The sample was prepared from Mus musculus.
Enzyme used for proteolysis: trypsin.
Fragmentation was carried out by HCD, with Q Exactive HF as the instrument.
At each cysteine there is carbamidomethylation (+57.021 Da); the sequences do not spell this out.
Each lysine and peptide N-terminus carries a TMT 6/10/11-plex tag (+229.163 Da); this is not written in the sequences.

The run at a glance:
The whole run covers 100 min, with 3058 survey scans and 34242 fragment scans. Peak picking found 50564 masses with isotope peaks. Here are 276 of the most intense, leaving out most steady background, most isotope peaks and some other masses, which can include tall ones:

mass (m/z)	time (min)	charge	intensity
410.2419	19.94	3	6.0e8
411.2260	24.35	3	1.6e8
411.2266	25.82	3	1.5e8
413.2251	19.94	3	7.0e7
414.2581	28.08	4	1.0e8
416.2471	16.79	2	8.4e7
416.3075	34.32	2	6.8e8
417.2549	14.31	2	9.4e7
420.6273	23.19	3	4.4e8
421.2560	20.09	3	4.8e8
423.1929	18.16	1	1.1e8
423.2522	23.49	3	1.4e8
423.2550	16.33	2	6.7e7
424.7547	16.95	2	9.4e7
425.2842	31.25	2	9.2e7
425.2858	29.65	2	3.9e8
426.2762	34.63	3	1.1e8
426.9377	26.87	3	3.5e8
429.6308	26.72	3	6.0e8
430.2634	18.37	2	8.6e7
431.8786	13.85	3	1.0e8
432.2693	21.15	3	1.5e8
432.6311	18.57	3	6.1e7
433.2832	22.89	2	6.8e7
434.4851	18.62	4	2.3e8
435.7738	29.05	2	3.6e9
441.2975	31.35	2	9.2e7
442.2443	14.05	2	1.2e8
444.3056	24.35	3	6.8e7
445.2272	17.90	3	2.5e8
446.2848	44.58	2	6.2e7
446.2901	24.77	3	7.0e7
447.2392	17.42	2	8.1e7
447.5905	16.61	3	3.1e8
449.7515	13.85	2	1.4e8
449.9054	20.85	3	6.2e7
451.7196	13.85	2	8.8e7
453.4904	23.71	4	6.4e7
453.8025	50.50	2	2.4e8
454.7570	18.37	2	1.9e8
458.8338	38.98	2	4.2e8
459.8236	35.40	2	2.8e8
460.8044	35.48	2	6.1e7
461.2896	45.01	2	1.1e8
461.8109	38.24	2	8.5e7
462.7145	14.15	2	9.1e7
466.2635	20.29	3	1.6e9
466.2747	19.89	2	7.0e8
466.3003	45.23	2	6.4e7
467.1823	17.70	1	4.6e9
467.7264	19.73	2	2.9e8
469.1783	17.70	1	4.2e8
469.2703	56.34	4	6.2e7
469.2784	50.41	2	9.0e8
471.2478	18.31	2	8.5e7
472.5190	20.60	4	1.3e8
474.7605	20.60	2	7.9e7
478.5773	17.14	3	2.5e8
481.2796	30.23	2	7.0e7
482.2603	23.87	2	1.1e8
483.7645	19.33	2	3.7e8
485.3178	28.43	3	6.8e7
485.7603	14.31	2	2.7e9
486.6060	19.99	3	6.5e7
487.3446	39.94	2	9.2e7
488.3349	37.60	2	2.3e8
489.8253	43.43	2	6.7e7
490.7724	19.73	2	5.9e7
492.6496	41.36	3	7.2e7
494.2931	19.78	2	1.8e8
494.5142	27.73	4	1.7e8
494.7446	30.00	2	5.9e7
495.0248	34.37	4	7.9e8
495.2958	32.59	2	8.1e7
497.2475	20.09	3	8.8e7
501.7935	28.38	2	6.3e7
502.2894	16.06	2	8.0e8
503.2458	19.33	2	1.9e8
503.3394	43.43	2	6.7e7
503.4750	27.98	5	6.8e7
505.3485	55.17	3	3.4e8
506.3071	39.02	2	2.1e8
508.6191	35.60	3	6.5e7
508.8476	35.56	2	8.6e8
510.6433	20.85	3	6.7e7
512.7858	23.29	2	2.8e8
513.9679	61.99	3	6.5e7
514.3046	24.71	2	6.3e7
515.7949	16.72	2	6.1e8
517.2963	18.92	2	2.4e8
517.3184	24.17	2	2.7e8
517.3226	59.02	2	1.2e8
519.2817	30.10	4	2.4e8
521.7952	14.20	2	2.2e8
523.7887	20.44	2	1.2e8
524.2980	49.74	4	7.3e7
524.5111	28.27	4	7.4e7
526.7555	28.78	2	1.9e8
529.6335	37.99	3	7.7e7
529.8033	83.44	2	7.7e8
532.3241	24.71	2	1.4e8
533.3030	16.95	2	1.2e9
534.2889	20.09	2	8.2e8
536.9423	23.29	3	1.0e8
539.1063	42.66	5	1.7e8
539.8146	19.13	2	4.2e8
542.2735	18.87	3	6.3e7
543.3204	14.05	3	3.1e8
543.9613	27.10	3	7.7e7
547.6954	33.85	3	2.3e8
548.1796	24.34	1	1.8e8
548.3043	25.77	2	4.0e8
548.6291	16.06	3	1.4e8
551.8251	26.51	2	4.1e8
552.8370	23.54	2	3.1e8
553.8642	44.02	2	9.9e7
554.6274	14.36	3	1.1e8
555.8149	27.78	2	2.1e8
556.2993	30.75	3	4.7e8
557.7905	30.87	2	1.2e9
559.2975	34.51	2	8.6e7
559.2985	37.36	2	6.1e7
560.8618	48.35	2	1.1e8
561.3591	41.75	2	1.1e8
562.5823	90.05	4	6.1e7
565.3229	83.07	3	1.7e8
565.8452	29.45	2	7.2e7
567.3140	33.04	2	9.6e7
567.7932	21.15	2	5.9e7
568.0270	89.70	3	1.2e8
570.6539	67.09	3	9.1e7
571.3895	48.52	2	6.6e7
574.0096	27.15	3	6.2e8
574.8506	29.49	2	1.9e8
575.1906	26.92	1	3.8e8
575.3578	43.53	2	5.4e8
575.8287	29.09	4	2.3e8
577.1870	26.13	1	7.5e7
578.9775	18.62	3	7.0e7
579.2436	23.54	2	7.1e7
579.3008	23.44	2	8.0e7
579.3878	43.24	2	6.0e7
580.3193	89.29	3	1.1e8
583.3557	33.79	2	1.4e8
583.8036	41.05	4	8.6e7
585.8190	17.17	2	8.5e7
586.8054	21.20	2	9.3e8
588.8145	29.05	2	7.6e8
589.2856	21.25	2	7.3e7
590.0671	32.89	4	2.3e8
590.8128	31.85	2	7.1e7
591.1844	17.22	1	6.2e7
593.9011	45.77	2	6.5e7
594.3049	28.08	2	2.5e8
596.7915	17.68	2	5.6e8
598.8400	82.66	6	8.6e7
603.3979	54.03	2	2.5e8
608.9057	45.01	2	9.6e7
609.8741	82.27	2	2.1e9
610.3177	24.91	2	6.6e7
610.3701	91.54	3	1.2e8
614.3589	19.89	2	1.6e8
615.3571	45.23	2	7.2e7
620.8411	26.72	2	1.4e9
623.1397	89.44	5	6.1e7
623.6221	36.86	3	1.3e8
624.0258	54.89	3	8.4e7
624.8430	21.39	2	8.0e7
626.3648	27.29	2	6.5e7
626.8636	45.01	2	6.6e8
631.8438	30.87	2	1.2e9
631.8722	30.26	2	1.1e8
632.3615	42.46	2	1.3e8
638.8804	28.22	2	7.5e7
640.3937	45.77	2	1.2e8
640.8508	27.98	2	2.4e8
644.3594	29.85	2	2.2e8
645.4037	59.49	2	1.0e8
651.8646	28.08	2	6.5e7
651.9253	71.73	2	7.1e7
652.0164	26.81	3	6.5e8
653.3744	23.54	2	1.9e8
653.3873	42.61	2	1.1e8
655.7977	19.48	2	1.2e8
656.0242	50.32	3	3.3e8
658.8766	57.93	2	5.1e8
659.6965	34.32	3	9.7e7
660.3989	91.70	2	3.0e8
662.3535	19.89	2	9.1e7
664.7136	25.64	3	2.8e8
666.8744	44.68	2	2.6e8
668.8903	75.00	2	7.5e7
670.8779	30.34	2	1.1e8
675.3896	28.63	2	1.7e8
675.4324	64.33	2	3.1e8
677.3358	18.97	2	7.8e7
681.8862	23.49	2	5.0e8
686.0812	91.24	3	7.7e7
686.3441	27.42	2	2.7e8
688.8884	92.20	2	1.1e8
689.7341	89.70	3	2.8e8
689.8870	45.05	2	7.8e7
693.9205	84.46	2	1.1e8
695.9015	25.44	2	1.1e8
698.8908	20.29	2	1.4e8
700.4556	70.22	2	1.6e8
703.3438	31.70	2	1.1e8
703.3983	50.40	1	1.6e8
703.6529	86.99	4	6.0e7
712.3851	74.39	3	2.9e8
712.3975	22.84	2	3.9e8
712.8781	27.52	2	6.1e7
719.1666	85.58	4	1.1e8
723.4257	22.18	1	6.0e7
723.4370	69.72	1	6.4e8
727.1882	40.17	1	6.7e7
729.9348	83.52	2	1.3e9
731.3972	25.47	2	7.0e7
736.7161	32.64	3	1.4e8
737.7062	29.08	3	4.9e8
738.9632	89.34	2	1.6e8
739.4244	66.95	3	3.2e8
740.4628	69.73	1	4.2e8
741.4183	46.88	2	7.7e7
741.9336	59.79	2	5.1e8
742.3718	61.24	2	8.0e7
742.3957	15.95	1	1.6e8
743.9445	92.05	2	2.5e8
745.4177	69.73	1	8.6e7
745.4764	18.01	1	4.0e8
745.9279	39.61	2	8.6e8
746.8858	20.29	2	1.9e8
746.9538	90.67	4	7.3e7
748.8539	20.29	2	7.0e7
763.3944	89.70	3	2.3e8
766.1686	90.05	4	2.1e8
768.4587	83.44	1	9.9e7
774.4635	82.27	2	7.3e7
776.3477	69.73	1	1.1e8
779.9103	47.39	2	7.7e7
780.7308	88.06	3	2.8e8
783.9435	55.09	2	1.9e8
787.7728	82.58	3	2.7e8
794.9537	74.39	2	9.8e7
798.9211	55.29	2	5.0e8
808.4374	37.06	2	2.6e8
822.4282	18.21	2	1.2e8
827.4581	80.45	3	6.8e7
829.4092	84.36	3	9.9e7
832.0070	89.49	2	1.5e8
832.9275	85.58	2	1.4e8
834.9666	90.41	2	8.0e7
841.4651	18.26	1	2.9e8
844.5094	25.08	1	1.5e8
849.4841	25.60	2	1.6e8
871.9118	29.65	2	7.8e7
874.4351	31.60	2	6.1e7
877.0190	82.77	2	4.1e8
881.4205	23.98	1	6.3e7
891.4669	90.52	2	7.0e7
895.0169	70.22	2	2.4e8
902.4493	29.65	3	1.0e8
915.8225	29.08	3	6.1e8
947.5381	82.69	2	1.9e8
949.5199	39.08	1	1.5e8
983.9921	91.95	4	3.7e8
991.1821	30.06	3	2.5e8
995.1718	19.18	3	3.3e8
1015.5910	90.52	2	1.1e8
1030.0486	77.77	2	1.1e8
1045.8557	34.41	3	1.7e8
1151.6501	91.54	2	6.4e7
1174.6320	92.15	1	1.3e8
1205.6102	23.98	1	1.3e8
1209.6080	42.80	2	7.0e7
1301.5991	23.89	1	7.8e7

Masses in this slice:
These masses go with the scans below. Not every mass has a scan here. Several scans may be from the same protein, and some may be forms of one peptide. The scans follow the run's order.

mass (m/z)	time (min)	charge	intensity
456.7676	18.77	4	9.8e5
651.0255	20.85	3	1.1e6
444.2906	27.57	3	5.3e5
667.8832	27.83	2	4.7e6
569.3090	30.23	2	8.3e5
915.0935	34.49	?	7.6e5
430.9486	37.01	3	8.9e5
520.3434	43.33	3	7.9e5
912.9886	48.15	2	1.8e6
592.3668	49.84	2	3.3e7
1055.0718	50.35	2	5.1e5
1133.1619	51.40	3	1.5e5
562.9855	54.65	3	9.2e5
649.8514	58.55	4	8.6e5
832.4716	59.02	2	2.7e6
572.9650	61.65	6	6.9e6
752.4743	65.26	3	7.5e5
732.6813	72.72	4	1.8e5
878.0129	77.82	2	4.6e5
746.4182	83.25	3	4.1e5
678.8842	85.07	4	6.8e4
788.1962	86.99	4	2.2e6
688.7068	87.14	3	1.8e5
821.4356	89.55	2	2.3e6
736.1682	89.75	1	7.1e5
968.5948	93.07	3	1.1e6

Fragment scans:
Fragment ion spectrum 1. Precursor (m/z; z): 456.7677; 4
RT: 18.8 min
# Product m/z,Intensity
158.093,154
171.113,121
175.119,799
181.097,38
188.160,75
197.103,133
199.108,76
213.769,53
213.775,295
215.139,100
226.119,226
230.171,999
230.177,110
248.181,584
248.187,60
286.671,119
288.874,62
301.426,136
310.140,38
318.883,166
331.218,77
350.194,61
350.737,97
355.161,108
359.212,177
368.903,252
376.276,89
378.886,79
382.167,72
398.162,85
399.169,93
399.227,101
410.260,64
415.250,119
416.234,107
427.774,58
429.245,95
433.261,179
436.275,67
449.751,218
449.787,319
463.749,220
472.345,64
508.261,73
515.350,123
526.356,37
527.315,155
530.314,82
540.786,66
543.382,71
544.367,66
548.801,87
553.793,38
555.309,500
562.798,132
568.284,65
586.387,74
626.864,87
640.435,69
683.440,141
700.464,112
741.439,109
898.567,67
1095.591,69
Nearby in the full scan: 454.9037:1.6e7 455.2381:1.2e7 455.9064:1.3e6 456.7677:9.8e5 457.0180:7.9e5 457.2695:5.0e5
What each peak is: y1 = 175.12 | y4 = 700.46 | y4(2+) = 350.74 | y6 = 898.57 | y6(2+) = 449.79 | y9(2+) = 626.86 | b1 = 359.21 | b2 = 416.23 | b3(2+) = 286.67 | b5(2+) = 399.23 | b6(2+) = 463.75 | b8(2+) = 562.80 | y1-NH3 = 158.09 | y2-NH3 = 515.35 | y3-NH3 = 586.39 | y4-NH3 = 683.44 | b3-NH3 = 555.31 | b8-H2O(2+) = 553.79 | a1 = 331.22 | internal PQE = 355.16 | internal PAK = 526.36 | tag ion = 230.17
Likeliest peptide: EGRPQEPTPAKR, very high
From: Serine/arginine repetitive matrix protein 2 (Srrm2, Q8BTI8)

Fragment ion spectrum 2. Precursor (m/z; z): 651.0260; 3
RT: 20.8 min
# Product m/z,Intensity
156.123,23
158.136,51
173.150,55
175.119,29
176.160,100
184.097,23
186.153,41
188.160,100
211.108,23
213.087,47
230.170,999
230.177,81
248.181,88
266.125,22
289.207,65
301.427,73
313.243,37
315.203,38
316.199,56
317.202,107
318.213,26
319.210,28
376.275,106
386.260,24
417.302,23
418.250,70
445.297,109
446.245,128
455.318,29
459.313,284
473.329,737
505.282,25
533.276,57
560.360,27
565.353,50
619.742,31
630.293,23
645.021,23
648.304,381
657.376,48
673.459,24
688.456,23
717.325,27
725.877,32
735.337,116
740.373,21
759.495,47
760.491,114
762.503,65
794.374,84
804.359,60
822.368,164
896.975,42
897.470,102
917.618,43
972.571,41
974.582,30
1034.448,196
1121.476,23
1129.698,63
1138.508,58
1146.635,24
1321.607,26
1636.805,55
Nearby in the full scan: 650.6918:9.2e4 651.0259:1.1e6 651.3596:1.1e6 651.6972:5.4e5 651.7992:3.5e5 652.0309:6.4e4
What each peak is: y1 = 376.28 | y2 = 473.33 | y4 = 917.62 | y4(2+) = 459.31 | y6 = 1129.70 | y6(2+) = 565.35 | b1 = 317.20 | b2 = 446.25 | b3 = 533.28 | b4 = 648.30 | b5 = 735.34 | b6 = 822.37 | b8 = 1034.45 | b9 = 1121.48 | y2-H2O = 455.32 | b4-H2O = 630.29 | b5-H2O = 717.33 | b6-H2O = 804.36 | a1 = 289.21 | a2 = 418.25 | a3 = 505.28 | a6 = 794.37 | parent-H2O(3+) = 645.02 | internal PD = 213.09 | internal SK-CO = 417.30 | internal SK = 445.30 | internal PDSK = 657.38 | tag ion = 230.17
Likeliest peptide: SESDSSPDSKPK, very high
From: Serine/arginine repetitive matrix protein 2 (Srrm2, Q8BTI8)

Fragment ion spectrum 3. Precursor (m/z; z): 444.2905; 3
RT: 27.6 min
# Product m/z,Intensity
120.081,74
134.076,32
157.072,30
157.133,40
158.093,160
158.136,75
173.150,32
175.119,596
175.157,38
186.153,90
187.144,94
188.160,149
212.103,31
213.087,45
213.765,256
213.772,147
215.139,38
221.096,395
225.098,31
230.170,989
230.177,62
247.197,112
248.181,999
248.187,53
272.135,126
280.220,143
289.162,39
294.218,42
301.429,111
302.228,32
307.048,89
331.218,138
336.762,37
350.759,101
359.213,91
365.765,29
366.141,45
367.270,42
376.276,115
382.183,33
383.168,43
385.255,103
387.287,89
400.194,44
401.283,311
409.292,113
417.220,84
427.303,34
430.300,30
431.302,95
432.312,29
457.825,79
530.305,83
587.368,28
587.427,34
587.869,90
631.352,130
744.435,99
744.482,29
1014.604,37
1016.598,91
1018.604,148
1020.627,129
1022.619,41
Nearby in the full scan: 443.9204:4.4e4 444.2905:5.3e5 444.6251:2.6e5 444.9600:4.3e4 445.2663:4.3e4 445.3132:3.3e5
What each peak is: y1 = 175.12 | y2 = 289.16 | y3 = 417.22 | y4 = 530.31 | y5 = 631.35 | y6 = 744.44 | b1 = 587.43 | b1(2+) = 294.22 | b2(2+) = 350.76 | b3(2+) = 401.28 | b4(2+) = 457.83 | y1-NH3 = 158.09 | y2-NH3 = 272.14 | y3-NH3 = 400.19 | tag ion = 230.17
Likeliest peptide: KITIQNR, very low; alternatively KITLQNR, very low; alternatively KLTIQNR, very low
The sequence fits with Ile and with Leu.
From: Protein PTHB1 (Bbs9, Q811G0) (or a close relative)

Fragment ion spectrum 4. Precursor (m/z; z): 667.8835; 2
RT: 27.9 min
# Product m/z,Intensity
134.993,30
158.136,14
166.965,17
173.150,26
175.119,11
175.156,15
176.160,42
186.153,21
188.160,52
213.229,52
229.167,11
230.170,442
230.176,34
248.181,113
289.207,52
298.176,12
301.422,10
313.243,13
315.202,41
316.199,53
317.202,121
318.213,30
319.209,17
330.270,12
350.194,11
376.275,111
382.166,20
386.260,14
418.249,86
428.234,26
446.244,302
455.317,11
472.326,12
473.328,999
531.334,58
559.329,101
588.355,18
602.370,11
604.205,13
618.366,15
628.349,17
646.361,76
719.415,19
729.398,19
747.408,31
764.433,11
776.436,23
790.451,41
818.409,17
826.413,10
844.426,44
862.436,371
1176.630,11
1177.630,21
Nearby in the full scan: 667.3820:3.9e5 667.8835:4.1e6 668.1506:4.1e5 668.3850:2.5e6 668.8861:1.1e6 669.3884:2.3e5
What each peak is: y1 = 376.28 | y2 = 473.33 | y3 = 588.36 | y5 = 776.44 | b1 = 317.20 | b2 = 446.24 | b3 = 559.33 | b4 = 646.36 | b5 = 747.41 | b6 = 862.44 | y2-H2O = 455.32 | b2-H2O = 428.23 | b4-H2O = 628.35 | b5-H2O = 729.40 | b6-H2O = 844.43 | a1 = 289.21 | a2 = 418.25 | a3 = 531.33 | a4 = 618.37 | a5 = 719.42 | tag ion = 230.17
Likeliest peptide: SEISTDPK, very high
From: Serine/arginine repetitive matrix protein 2 (Srrm2, Q8BTI8)

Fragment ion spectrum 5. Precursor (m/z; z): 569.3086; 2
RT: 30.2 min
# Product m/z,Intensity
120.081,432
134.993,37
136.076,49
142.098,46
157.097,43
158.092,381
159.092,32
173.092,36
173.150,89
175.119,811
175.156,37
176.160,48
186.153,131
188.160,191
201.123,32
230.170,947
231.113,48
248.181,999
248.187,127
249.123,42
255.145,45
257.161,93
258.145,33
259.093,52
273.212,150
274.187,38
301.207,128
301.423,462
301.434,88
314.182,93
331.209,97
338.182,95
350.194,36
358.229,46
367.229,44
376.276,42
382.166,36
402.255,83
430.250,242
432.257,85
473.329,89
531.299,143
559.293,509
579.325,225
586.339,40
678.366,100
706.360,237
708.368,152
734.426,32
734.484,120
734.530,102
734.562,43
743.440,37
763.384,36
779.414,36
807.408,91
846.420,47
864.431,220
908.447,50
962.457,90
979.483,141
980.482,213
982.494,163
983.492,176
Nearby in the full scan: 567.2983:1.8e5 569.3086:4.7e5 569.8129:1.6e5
What each peak is: y1 = 175.12 | y2 = 274.19 | y3 = 331.21 | y4 = 432.26 | y5 = 579.33 | y6 = 708.37 | b1 = 301.21 | b2 = 430.25 | b3 = 559.29 | b4 = 706.36 | b5 = 807.41 | b6 = 864.43 | y1-NH3 = 158.09 | y2-NH3 = 257.16 | y3-NH3 = 314.18 | b6-H2O = 846.42 | a1 = 273.21 | a2 = 402.26 | a3 = 531.30 | a4 = 678.37 | a5 = 779.41 | internal GV = 157.10 | internal FT-H2O = 231.11 | internal FT = 249.12 | internal TGV = 258.15 | internal EE = 259.09 | Imm-F = 120.08 | tag ion = 230.17
Likeliest peptide: AEEFTGVR, very high
From: Nucleolar pre-ribosomal-associated protein 1 (Urb1, Q571H0)

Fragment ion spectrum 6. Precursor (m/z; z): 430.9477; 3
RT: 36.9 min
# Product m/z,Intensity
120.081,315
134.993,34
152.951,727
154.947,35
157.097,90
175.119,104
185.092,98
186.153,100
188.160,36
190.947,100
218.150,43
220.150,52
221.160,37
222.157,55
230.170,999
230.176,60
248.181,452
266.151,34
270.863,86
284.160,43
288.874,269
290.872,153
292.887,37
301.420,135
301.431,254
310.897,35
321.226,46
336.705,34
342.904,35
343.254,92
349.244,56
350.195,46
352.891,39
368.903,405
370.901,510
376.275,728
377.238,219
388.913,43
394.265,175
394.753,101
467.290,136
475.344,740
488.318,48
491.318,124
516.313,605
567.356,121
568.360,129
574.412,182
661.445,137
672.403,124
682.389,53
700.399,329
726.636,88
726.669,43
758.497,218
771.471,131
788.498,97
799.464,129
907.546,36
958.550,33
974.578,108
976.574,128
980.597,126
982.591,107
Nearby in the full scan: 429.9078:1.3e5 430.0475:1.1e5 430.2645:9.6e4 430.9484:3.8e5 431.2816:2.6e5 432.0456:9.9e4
What each peak is: y1 = 376.28 | y2 = 475.34 | y3 = 574.41 | y4 = 661.45 | y5 = 758.50 | b1 = 377.24 | b2-NH3 = 516.31 | b4-NH3 = 700.40 | b5-NH3 = 799.46 | a1 = 349.24 | internal PSV-H2O = 266.15 | internal PSV = 284.16 | Imm-F = 120.08 | tag ion = 230.17
Likeliest peptide: FRPSVVK, very high
From: Dynein light chain Tctex-type protein 2B (Dynlt2b, Q9CQ66)

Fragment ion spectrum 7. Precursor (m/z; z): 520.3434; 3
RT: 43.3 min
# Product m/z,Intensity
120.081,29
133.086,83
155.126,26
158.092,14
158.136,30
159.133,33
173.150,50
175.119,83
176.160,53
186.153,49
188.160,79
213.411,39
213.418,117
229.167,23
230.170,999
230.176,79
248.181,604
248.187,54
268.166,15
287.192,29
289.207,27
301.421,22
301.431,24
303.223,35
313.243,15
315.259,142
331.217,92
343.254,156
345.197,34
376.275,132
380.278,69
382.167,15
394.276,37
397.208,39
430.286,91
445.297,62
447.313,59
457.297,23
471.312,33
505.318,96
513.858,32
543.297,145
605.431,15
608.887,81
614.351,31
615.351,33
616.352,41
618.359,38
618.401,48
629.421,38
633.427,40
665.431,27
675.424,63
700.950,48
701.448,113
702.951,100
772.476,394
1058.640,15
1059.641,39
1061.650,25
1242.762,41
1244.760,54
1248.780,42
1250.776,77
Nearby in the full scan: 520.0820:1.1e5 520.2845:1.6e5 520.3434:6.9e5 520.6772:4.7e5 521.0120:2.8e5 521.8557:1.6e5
What each peak is: y1 = 376.28 | y2 = 505.32 | y3 = 618.40 | y4 = 675.42 | y5 = 772.48 | y7(2+) = 608.89 | b1 = 343.25 | b2 = 430.29 | b3(2+) = 394.28 | b5(2+) = 471.31 | a1 = 315.26 | internal PGL = 268.17 | internal PGLE = 397.21 | tag ion = 230.17
Likeliest peptide: ISKPGLEK, very high
From: Ubiquitin carboxyl-terminal hydrolase 47 (Usp47, Q8BY87)

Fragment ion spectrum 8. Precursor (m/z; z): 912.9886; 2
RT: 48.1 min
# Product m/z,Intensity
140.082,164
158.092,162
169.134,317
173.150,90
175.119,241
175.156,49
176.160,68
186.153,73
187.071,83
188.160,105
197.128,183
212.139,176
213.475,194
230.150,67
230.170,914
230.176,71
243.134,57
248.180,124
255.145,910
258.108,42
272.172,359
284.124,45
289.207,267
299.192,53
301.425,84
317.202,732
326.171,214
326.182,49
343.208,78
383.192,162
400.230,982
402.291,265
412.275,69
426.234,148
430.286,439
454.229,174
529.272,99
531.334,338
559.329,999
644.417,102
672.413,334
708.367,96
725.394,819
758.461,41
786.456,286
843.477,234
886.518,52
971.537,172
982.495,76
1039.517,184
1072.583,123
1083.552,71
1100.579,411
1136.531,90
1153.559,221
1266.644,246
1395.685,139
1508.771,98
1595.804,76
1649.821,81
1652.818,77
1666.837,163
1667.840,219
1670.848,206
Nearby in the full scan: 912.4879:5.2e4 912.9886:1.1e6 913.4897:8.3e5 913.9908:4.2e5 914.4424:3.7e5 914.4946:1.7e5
What each peak is: y1 = 175.12 | y2 = 272.17 | y3 = 343.21 | y4 = 400.23 | y5 = 529.27 | y7 = 725.39 | y10 = 982.50 | y11 = 1039.52 | y12 = 1153.56 | y13 = 1266.64 | y14 = 1395.69 | y15 = 1508.77 | b1 = 317.20 | b2 = 430.29 | b3 = 559.33 | b4 = 672.41 | b5 = 786.46 | b6 = 843.48 | b8 = 971.54 | b9 = 1100.58 | y1-NH3 = 158.09 | y2-NH3 = 255.15 | y3-NH3 = 326.18 | y7-NH3 = 708.37 | y12-NH3 = 1136.53 | b2-H2O = 412.28 | b9-NH3 = 1083.55 | a1 = 289.21 | a2 = 402.29 | a3 = 531.33 | a4 = 644.42 | a5 = 758.46 | a9 = 1072.58 | internal PV-CO = 169.13 | internal GE = 187.07 | internal PV = 197.13 | internal LE = 243.13 | internal AGE = 258.11 | internal GEP = 284.12 | internal EPV = 326.17 | internal GEPV = 383.19 | internal PVEGA = 454.23 | tag ion = 230.17
Likeliest peptide: SLELNGAGEPVEGAPR, very high
From: Striatin-4 (Strn4, P58404)

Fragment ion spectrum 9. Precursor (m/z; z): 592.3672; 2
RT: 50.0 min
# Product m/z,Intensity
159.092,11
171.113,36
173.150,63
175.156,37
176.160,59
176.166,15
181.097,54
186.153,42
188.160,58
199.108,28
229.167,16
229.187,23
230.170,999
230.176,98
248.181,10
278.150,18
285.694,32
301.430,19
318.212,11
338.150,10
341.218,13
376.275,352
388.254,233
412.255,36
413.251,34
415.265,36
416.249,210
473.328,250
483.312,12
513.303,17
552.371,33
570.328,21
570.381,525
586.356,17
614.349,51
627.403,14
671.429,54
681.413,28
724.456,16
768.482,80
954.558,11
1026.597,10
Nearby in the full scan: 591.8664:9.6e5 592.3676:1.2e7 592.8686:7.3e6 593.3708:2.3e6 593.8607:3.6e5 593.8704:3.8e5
What each peak is: y1 = 376.28 | y2 = 473.33 | y3 = 570.38 | y4 = 627.40 | y5 = 724.46 | b4 = 614.35 | y3-H2O = 552.37 | a4 = 586.36 | tag ion = 230.17
Likeliest peptide: MVPGPPK, very high
From: Uncharacterized protein (Gm19817, Q3UUS7)

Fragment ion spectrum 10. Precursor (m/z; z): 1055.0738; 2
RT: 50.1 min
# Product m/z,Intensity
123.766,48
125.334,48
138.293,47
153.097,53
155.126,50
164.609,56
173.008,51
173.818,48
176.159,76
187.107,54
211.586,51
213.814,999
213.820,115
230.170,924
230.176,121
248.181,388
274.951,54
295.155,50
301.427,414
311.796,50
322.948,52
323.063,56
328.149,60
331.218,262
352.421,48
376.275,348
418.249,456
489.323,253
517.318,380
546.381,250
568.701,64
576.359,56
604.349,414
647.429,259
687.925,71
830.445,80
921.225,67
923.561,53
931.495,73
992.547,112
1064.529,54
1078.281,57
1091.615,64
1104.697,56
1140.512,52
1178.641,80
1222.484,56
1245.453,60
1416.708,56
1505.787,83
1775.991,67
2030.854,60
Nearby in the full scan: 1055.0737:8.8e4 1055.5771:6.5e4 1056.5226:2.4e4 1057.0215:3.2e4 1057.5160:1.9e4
What each peak is: y1 = 376.28 | y3 = 546.38 | y4 = 647.43 | y7 = 992.55 | y8 = 1091.62 | y9 = 1178.64 | y12 = 1505.79 | b1 = 331.22 | b2 = 418.25 | b3 = 517.32 | b4 = 604.35 | b6 = 830.45 | b7 = 931.50 | a3 = 489.32 | a4 = 576.36 | internal PET = 328.15 | tag ion = 230.17
Likeliest peptide: TSVSPETSVSEETGLK, very high
From: Zinc finger protein 445 (Znf445, Q8R2V3)

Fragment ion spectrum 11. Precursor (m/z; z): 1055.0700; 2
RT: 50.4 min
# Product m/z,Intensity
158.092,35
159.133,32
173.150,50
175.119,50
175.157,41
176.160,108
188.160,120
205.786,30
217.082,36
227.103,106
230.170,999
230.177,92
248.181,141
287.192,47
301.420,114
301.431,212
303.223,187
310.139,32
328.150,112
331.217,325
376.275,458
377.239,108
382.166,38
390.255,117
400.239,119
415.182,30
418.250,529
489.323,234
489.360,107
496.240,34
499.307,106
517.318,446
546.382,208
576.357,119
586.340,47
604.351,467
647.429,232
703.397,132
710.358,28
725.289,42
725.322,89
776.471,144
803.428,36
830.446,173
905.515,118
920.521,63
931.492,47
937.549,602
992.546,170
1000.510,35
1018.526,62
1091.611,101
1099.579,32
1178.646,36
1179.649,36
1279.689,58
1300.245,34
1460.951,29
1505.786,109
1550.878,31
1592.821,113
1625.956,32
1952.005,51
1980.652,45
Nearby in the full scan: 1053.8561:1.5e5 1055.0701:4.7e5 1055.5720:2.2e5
Same precursor as scan 10 and at about the same time. Recurring here: that scan's b7, y1, y3, y4, y7, y8, y9 and y12.
What each peak is: y1 = 376.28 | y2 = 489.36 | y3 = 546.38 | y4 = 647.43 | y5 = 776.47 | y6 = 905.52 | y7 = 992.55 | y8 = 1091.61 | y9 = 1178.65 | y10 = 1279.69 | y12 = 1505.79 | y13 = 1592.82 | b1 = 331.22 | b2 = 418.25 | b3 = 517.32 | b4 = 604.35 | b6 = 830.45 | b7 = 931.49 | b8 = 1018.53 | b2-H2O = 400.24 | b3-H2O = 499.31 | b4-H2O = 586.34 | b8-H2O = 1000.51 | b9-H2O = 1099.58 | a1 = 303.22 | a2 = 390.26 | a3 = 489.32 | a4 = 576.36 | internal SE = 217.08 | internal PE = 227.10 | internal PET-H2O = 310.14 | internal PET = 328.15 | internal SPET = 415.18 | tag ion = 230.17 | y9 13C = 1179.65
Likeliest peptide: TSVSPETSVSEETGLK, very high
From: Zinc finger protein 445 (Znf445, Q8R2V3)

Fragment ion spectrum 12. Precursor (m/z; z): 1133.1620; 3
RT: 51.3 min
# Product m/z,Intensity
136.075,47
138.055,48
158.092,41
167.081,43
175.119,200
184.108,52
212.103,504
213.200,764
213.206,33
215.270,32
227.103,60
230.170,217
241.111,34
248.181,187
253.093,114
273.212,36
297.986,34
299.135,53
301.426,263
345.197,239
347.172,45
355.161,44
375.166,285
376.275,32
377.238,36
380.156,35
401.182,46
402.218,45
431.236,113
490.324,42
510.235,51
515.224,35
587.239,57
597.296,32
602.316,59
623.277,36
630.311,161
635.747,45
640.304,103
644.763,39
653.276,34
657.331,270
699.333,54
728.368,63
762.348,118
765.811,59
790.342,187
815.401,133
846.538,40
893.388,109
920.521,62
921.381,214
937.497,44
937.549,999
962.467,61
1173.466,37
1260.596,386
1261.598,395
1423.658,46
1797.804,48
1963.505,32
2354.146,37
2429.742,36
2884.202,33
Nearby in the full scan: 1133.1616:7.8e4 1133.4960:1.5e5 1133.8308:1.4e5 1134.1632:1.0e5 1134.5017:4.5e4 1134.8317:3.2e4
What each peak is: y1 = 175.12 | y3 = 431.24 | y5 = 657.33 | y6 = 728.37 | y7 = 815.40 | y8 = 962.47 | y11 = 1260.60 | y12 = 1423.66 | y15 = 1797.80 | b1 = 345.20 | b2 = 402.22 | b4 = 630.31 | b5 = 790.34 | b6 = 921.38 | b8 = 1173.47 | b8(2+) = 587.24 | y1-NH3 = 158.09 | y5-NH3 = 640.30 | b9-NH3(2+) = 635.75 | a4 = 602.32 | a5 = 762.35 | a6 = 893.39 | internal PNS = 299.14 | internal PEQ = 355.16 | internal PNY = 375.17 | Imm-Y = 136.08 | tag ion = 230.17 | y11 13C = 1261.60
Likeliest peptide: DGPMCMHDNQGGAPNYYPNSFSAPEQQR, very high
From: Catalase (Cat, P24270)

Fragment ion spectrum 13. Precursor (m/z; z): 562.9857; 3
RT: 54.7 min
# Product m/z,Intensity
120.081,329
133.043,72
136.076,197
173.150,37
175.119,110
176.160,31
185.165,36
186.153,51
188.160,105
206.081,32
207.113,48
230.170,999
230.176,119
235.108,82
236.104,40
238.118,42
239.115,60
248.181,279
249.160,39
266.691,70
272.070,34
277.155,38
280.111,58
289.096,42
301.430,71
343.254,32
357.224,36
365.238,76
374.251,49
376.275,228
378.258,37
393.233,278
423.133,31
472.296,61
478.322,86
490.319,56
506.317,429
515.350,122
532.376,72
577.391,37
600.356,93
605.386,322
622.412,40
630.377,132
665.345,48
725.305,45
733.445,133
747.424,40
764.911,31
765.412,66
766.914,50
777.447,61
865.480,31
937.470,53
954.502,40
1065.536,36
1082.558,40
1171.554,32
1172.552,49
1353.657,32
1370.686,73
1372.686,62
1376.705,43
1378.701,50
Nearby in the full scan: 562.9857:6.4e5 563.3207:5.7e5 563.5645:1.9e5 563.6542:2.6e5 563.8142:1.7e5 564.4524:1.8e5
What each peak is: y1 = 376.28 | y2 = 532.38 | y2(2+) = 266.69 | y5 = 954.50 | y6 = 1082.56 | b1 = 393.23 | b2 = 506.32 | b3 = 605.39 | b4 = 733.45 | y2-NH3 = 515.35 | y3-NH3 = 630.38 | y4-NH3 = 777.45 | y5-NH3 = 937.47 | y6-NH3 = 1065.54 | a1 = 365.24 | a2 = 478.32 | a3 = 577.39 | internal QC = 289.10 | internal CFD = 423.13 | Imm-F = 120.08 | Imm-C(cam) = 133.04 | Imm-Y = 136.08 | tag ion = 230.17
Likeliest peptide: YLVQCFDRK, very high
From: Guanine nucleotide-binding protein subunit alpha-12 (Gna12, P27600)

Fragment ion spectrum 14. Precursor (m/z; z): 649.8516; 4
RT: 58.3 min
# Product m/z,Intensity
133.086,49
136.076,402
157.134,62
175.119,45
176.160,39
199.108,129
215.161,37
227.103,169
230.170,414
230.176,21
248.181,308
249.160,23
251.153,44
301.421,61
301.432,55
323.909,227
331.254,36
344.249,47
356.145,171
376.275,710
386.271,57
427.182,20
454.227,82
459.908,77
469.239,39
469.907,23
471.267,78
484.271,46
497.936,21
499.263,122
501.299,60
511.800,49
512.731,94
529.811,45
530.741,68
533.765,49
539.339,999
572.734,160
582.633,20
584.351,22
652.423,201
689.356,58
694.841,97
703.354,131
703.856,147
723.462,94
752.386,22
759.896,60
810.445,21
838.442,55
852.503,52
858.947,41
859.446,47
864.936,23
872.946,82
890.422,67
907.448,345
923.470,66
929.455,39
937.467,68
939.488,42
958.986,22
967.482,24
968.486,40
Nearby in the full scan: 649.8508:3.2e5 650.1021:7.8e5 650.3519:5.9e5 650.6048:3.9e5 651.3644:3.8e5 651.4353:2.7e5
What each peak is: y1 = 376.28 | y2 = 539.34 | y3 = 652.42 | y4 = 723.46 | y5 = 852.50 | b1 = 386.27 | b2 = 501.30 | b2(2+) = 251.15 | b5 = 907.45 | b5(2+) = 454.23 | b9(2+) = 703.35 | b9(3+) = 469.24 | b10(2+) = 759.90 | b12(2+) = 872.95 | b13(2+) = 937.47 | b2-NH3 = 484.27 | b5-NH3 = 890.42 | b9-NH3(2+) = 694.84 | internal PE-CO = 199.11 | internal PE = 227.10 | internal PEE = 356.15 | internal PEEA = 427.18 | internal QDVR = 499.26 | Imm-Y = 136.08 | tag ion = 230.17 | b9(2+) 13C = 703.86
Likeliest peptide: RDYQDVRNEIPEEALYK, very high
From: Plasma membrane calcium-transporting ATPase 1 (Atp2b1, G5E829)

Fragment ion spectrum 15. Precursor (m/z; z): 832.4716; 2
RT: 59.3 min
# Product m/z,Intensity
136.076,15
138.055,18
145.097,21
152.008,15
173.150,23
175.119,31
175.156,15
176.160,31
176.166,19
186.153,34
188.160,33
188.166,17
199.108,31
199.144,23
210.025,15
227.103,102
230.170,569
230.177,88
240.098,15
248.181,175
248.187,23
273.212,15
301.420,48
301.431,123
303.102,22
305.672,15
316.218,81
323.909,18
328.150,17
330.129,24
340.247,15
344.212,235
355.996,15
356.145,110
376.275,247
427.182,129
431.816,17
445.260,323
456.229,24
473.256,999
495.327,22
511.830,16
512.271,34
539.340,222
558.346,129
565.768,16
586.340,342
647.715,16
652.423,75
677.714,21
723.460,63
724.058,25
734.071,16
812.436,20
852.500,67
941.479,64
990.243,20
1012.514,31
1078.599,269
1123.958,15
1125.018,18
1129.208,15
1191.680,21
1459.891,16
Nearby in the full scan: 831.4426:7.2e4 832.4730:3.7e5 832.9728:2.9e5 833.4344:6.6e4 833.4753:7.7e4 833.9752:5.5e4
Compared with scan 14, this peptide measures about 932.45 Da lighter. Shared peaks include scan 14's y1, y2, y3, y4 and y5.
What each peak is: y1 = 376.28 | y2 = 539.34 | y3 = 652.42 | y4 = 723.46 | y5 = 852.50 | y7 = 1078.60 | y8 = 1191.68 | b1 = 344.21 | b2 = 473.26 | b3 = 586.34 | b5 = 812.44 | b6 = 941.48 | b7 = 1012.51 | b2-NH3 = 456.23 | a1 = 316.22 | a2 = 445.26 | a3 = 558.35 | internal PE-CO = 199.11 | internal PE = 227.10 | internal EEA = 330.13 | internal PEE = 356.15 | internal PEEA = 427.18 | Imm-Y = 136.08 | tag ion = 230.17
Likeliest peptide: NEIPEEALYK, very high
From: Plasma membrane calcium-transporting ATPase 1 (Atp2b1, G5E829)

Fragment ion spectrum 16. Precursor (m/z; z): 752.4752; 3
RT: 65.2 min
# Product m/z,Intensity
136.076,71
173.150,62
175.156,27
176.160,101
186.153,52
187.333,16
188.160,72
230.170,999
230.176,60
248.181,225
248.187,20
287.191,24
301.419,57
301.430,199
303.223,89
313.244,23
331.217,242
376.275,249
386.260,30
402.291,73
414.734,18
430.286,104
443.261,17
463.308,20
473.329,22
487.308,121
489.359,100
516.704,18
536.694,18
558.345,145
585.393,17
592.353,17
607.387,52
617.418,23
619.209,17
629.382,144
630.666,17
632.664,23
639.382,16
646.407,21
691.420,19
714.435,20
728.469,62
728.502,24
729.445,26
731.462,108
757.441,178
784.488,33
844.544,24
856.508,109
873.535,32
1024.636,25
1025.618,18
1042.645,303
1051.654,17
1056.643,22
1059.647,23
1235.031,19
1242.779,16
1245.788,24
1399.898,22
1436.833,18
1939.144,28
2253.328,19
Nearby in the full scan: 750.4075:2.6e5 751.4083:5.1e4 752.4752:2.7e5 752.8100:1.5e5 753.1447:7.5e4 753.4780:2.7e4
What each peak is: y1 = 376.28 | y2 = 489.36 | y3 = 617.42 | y4 = 731.46 | y5 = 844.54 | y7 = 1042.65 | y8 = 1399.90 | b1 = 331.22 | b2 = 430.29 | b3 = 487.31 | b4 = 558.35 | b5 = 629.38 | b6 = 757.44 | b7 = 856.51 | b8(2+) = 607.39 | y4-NH3 = 714.44 | y7-H2O = 1024.64 | y7-NH3 = 1025.62 | a1 = 303.22 | a2 = 402.29 | a6 = 729.45 | internal QVK = 585.39 | tag ion = 230.17
Likeliest peptide: TVGAAQVKPTLNQLK, very high
From: Serine/threonine-protein kinase WNK2 (Wnk2, Q3UH66)

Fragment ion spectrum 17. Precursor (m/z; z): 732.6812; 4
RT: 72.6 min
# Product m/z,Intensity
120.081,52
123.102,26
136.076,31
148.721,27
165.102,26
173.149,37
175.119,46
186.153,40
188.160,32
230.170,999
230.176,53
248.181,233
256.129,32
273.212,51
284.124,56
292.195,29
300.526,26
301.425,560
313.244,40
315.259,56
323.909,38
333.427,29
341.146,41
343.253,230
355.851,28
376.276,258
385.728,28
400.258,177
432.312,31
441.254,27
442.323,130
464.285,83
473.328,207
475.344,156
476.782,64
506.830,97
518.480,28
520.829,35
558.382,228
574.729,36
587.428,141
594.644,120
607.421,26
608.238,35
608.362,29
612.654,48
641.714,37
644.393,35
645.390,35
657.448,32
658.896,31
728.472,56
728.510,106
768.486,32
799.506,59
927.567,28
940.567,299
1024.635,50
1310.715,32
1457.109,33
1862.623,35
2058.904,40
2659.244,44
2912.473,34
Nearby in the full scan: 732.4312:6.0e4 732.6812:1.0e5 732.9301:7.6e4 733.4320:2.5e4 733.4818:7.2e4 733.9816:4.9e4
What each peak is: y1 = 376.28 | y2 = 475.34 | b1 = 587.43 | b3 = 799.51 | b3(2+) = 400.26 | b4 = 927.57 | b4(2+) = 464.29 | b5(2+) = 520.83 | b10(3+) = 641.71 | Imm-F = 120.08 | Imm-Y = 136.08 | tag ion = 230.17
Likeliest peptide: KPDQIFQSYKP(ox)GEVMVK via the M+1 peak, moderate; alternatively KPDQIFQSYKPGEVM(ox)VK via the M+1 peak, very low
The doubt is over which residue is modified.
From: Ubiquitin carboxyl-terminal hydrolase 47 (Usp47, Q8BY87)

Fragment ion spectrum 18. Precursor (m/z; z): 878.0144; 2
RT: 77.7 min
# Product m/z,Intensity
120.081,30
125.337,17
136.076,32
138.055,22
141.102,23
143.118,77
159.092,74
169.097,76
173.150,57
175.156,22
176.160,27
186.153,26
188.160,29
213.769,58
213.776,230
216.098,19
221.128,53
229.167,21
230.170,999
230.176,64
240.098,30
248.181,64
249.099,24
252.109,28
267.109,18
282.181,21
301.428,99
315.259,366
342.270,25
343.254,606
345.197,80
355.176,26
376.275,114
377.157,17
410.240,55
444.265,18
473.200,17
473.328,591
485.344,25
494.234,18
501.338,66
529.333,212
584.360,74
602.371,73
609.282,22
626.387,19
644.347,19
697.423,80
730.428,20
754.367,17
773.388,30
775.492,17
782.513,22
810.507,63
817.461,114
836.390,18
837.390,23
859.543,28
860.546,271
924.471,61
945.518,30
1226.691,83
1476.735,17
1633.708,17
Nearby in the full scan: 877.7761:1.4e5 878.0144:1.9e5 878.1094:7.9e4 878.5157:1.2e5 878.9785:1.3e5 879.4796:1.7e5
What each peak is: y1 = 376.28 | y2 = 473.33 | y3 = 602.37 | y4 = 730.43 | y5 = 817.46 | y6 = 945.52 | y9 = 1226.69 | b1 = 343.25 | b2 = 529.33 | b3 = 626.39 | b4 = 697.42 | b5 = 810.51 | y3-H2O = 584.36 | a1 = 315.26 | a2 = 501.34 | a5 = 782.51 | internal PA-CO = 141.10 | internal PA = 169.10 | internal QS = 216.10 | internal PAL = 282.18 | internal WPA = 355.18 | internal PALQ = 410.24 | internal QSQE = 473.20 | Imm-W = 159.09 | tag ion = 230.17
Likeliest peptide: IWPALQSQEPK, very high
From: Serine/threonine-protein kinase WNK2 (Wnk2, Q3UH66)

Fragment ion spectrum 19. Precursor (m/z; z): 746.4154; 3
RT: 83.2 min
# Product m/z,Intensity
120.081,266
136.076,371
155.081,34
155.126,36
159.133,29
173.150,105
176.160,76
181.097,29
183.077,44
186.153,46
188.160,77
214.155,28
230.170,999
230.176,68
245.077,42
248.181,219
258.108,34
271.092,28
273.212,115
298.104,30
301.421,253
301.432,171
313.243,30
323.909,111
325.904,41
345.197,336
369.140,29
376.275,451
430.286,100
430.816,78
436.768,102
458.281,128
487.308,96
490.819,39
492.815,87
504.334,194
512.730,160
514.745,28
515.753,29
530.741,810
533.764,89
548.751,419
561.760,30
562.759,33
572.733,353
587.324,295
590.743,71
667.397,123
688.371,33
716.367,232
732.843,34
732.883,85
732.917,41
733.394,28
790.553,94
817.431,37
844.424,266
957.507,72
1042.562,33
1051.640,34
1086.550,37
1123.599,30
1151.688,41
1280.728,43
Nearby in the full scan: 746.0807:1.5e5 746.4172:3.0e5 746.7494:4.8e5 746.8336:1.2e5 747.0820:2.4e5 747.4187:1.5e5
What each peak is: y1 = 376.28 | y3 = 790.55 | y6 = 1151.69 | y7 = 1280.73 | b1 = 345.20 | b2 = 458.28 | b3 = 587.32 | b4 = 716.37 | b5 = 844.42 | b6 = 957.51 | b7 = 1086.55 | a2 = 430.29 | a4 = 688.37 | tag ion = 230.17
Likeliest peptide: DLEEQIETEMGKK, very high
From: Coiled-coil domain-containing protein 22 (Ccdc22, Q9JIG7)

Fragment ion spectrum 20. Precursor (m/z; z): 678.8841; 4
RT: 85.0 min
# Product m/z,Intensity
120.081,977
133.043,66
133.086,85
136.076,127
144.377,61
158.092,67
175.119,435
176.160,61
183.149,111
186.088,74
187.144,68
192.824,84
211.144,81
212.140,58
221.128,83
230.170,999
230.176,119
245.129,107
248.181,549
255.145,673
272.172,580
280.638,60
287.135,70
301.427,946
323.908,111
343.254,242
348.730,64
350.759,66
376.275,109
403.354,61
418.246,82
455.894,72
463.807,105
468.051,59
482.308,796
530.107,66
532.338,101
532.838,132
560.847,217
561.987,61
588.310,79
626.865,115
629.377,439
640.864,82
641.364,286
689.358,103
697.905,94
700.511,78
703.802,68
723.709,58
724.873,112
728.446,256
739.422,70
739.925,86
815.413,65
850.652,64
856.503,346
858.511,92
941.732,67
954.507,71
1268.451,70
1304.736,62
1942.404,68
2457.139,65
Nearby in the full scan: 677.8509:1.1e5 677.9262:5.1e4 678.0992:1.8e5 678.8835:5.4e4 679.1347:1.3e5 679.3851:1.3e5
What each peak is: y1 = 175.12 | y2 = 272.17 | y4 = 482.31 | y5 = 629.38 | y6 = 728.45 | y8 = 856.50 | b1 = 343.25 | b2 = 700.51 | b2(2+) = 350.76 | b4(2+) = 463.81 | b5(2+) = 532.34 | b6(2+) = 560.85 | b7(2+) = 640.86 | y1-NH3 = 158.09 | y2-NH3 = 255.15 | b9-NH3(2+) = 739.42 | internal PI-CO = 183.15 | internal QG = 186.09 | internal PI = 211.14 | internal FP = 245.13 | Imm-F = 120.08 | Imm-C(cam) = 133.04 | tag ion = 230.17 | b5(2+) 13C = 532.84 | b9-NH3(2+) 13C = 739.93
Likeliest peptide: IKPEHGCLTFSQGAVFPIPR, very high
From: Zinc finger protein 445 (Znf445, Q8R2V3)

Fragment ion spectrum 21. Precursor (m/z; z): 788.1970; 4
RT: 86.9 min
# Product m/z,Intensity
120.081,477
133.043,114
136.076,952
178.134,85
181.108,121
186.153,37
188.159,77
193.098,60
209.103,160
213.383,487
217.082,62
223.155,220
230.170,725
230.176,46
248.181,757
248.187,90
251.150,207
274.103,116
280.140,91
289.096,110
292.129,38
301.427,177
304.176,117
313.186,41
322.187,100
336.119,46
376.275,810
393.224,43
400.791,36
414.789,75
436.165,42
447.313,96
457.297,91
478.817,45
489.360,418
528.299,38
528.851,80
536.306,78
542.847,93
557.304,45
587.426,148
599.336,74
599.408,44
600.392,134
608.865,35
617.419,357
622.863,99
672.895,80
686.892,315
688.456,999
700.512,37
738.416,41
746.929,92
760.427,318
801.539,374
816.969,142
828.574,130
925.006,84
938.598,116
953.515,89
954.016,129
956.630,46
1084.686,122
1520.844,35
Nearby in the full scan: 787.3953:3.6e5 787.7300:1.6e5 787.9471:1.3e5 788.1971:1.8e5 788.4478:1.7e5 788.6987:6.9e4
What each peak is: y1 = 376.28 | y2 = 489.36 | y3 = 617.42 | y4 = 688.46 | y5 = 801.54 | y6 = 938.60 | b1 = 587.43 | b2 = 700.51 | b3 = 828.57 | b3(2+) = 414.79 | b4 = 956.63 | b4(2+) = 478.82 | b5 = 1084.69 | b5(2+) = 542.85 | b6(2+) = 622.86 | b7(2+) = 686.89 | b8(2+) = 760.43 | b9(2+) = 816.97 | b11(2+) = 925.01 | b12(2+) = 953.52 | y3-H2O = 599.41 | y3-NH3 = 600.39 | internal AH-CO = 181.11 | internal AH = 209.10 | internal TD = 217.08 | internal HL-CO = 223.16 | internal HL = 251.15 | internal TDG = 274.10 | internal AAH = 280.14 | internal QC = 289.10 | internal GYA = 292.13 | internal LAQ = 313.19 | internal AHL = 322.19 | internal DGY = 336.12 | internal AAHL = 393.22 | internal CQF = 436.17 | Imm-F = 120.08 | Imm-C(cam) = 133.04 | Imm-Y = 136.08 | tag ion = 230.17 | b12(2+) 13C = 954.02
Likeliest peptide: KLQQQCQFITDGYAAHLAQLK via the M+1 peak, very high
From: Membrane-associated phosphatidylinositol transfer protein 2 (Pitpnm2, Q6ZPQ6)

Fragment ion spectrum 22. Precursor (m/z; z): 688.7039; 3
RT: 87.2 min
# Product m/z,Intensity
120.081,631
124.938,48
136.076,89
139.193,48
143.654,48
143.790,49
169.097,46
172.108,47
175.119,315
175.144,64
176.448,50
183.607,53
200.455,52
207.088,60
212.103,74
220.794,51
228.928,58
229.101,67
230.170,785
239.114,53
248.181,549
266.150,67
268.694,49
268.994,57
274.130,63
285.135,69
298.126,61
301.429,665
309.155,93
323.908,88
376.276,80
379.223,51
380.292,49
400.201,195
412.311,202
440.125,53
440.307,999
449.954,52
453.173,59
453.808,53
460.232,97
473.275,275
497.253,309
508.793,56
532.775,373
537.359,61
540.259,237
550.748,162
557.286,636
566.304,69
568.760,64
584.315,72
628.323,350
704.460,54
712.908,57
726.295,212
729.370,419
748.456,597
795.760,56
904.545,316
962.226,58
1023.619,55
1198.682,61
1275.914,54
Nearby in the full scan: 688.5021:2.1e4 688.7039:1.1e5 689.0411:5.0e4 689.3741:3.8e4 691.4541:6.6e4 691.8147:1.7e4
What each peak is: y1 = 175.12 | y4 = 460.23 | y5 = 557.29 | y6 = 628.32 | y7 = 729.37 | b2 = 440.31 | b3 = 537.36 | b5 = 748.46 | b7 = 904.55 | b9 = 1198.68 | y5-NH3 = 540.26 | a2 = 412.31 | internal AP = 169.10 | internal PN = 212.10 | internal PM = 229.10 | internal HT = 239.11 | internal APP = 266.15 | internal FH = 285.14 | internal PPN = 309.16 | Imm-F = 120.08 | tag ion = 230.17
Likeliest peptide: PLPPNVGFFHTAPPMGR, very high
From: Serine/threonine-protein kinase WNK2 (Wnk2, Q3UH66)

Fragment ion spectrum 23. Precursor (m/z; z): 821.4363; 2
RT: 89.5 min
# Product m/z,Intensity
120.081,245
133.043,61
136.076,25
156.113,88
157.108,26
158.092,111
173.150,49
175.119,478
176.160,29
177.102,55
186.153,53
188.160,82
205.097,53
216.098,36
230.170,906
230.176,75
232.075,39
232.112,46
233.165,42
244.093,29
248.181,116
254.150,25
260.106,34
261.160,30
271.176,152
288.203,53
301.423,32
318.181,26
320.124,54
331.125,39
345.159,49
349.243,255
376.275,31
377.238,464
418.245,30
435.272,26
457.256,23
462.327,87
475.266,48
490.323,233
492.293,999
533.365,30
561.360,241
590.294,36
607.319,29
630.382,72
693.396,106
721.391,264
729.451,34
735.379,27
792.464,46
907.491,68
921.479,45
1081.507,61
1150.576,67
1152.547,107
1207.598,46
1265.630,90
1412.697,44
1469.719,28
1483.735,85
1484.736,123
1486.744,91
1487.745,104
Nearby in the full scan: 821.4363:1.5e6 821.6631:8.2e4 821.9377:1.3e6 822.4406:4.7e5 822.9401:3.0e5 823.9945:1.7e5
What each peak is: y1 = 175.12 | y2 = 288.20 | y3 = 435.27 | y4 = 492.29 | y5 = 607.32 | y6 = 735.38 | y8 = 921.48 | y9 = 1081.51 | y10 = 1152.55 | y11 = 1265.63 | b1 = 377.24 | b2 = 490.32 | b3 = 561.36 | b4 = 721.39 | b6 = 907.49 | b8 = 1150.58 | b9 = 1207.60 | y1-H2O = 157.11 | y1-NH3 = 158.09 | y2-NH3 = 271.18 | y3-NH3 = 418.25 | y4-NH3 = 475.27 | y5-NH3 = 590.29 | a1 = 349.24 | a2 = 462.33 | a3 = 533.37 | a4 = 693.40 | internal GF-CO = 177.10 | internal GF = 205.10 | internal SQ = 216.10 | internal AC = 232.08 | internal CV-CO = 232.11 | internal FL-CO = 233.17 | internal QD = 244.09 | internal CV = 260.11 | internal FL = 261.16 | internal GFL = 318.18 | internal DGF = 320.12 | internal SQD = 331.13 | internal LAC = 345.16 | Imm-F = 120.08 | Imm-C(cam) = 133.04 | tag ion = 230.17
Likeliest peptide: FLACVSQDGFLR, very high
From: WD repeat-containing protein 20 (Wdr20, Q9D5R2)

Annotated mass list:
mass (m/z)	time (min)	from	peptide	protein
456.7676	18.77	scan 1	EGRPQEPTPAKR	Srrm2
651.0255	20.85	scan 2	SESDSSPDSKPK	Srrm2
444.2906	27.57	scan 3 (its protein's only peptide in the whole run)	KITIQNR (I or L uncertain)	Bbs9 (or a close relative) (rests on one peptide)
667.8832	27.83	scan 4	SEISTDPK	Srrm2
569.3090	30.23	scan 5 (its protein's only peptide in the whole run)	AEEFTGVR	Urb1 (rests on one peptide)
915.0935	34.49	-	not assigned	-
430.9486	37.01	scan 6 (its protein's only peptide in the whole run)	FRPSVVK	Dynlt2b (rests on one peptide)
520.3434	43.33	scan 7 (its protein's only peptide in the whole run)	ISKPGLEK	Usp47 (rests on one peptide)
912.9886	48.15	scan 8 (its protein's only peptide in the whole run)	SLELNGAGEPVEGAPR	Strn4 (rests on one peptide)
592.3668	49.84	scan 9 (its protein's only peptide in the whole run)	MVPGPPK	Uncharacterized protein (Q3UUS7) (rests on one peptide)
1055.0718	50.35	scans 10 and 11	TSVSPETSVSEETGLK	Znf445
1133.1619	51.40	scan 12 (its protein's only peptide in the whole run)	DGPMCMHDNQGGAPNYYPNSFSAPEQQR	Cat (rests on one peptide)
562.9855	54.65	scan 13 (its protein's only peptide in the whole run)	YLVQCFDRK	Gna12 (rests on one peptide)
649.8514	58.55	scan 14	RDYQDVRNEIPEEALYK	Atp2b1
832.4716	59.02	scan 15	NEIPEEALYK	Atp2b1
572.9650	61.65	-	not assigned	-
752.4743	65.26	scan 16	TVGAAQVKPTLNQLK	Wnk2
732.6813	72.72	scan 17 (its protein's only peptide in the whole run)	KPDQIFQSYKP(ox)GEVMVK via the M+1 peak (site uncertain)	Usp47 (rests on one peptide)
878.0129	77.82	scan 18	IWPALQSQEPK	Wnk2
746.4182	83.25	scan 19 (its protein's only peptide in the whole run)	DLEEQIETEMGKK	Ccdc22 (rests on one peptide)
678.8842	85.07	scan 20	IKPEHGCLTFSQGAVFPIPR	Znf445
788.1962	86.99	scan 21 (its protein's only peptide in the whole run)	KLQQQCQFITDGYAAHLAQLK via the M+1 peak	Pitpnm2 (rests on one peptide)
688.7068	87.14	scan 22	PLPPNVGFFHTAPPMGR	Wnk2
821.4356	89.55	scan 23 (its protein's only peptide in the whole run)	FLACVSQDGFLR	Wdr20 (rests on one peptide)
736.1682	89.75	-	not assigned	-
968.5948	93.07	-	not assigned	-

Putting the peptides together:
- Scans 1, 2 and 4: 3 peptides of Serine/arginine repetitive matrix protein 2 (Srrm2, Q8BTI8). These scans cover residues 1084-1091, 1513-1524 and 2546-2557 of its 2703 residues.
- Scans 7 and 17: 2 peptides of Ubiquitin carboxyl-terminal hydrolase 47 (Usp47, Q8BY87). These scans cover residues 475-482 and 701-717 of its 1376 residues.
- Scans 10, 11 and 20: 2 peptides of Zinc finger protein 445 (Znf445, Q8R2V3). These scans cover residues 322-337 and 690-709 of its 986 residues.
- Scans 14 and 15: 2 peptides of Plasma membrane calcium-transporting ATPase 1 (Atp2b1, G5E829). These scans cover residues 558-574 of its 1220 residues.
- Scans 16, 18 and 22: 3 peptides of Serine/threonine-protein kinase WNK2 (Wnk2, Q3UH66). These scans cover residues 546-556, 1874-1890 and 2074-2088 of its 2149 residues.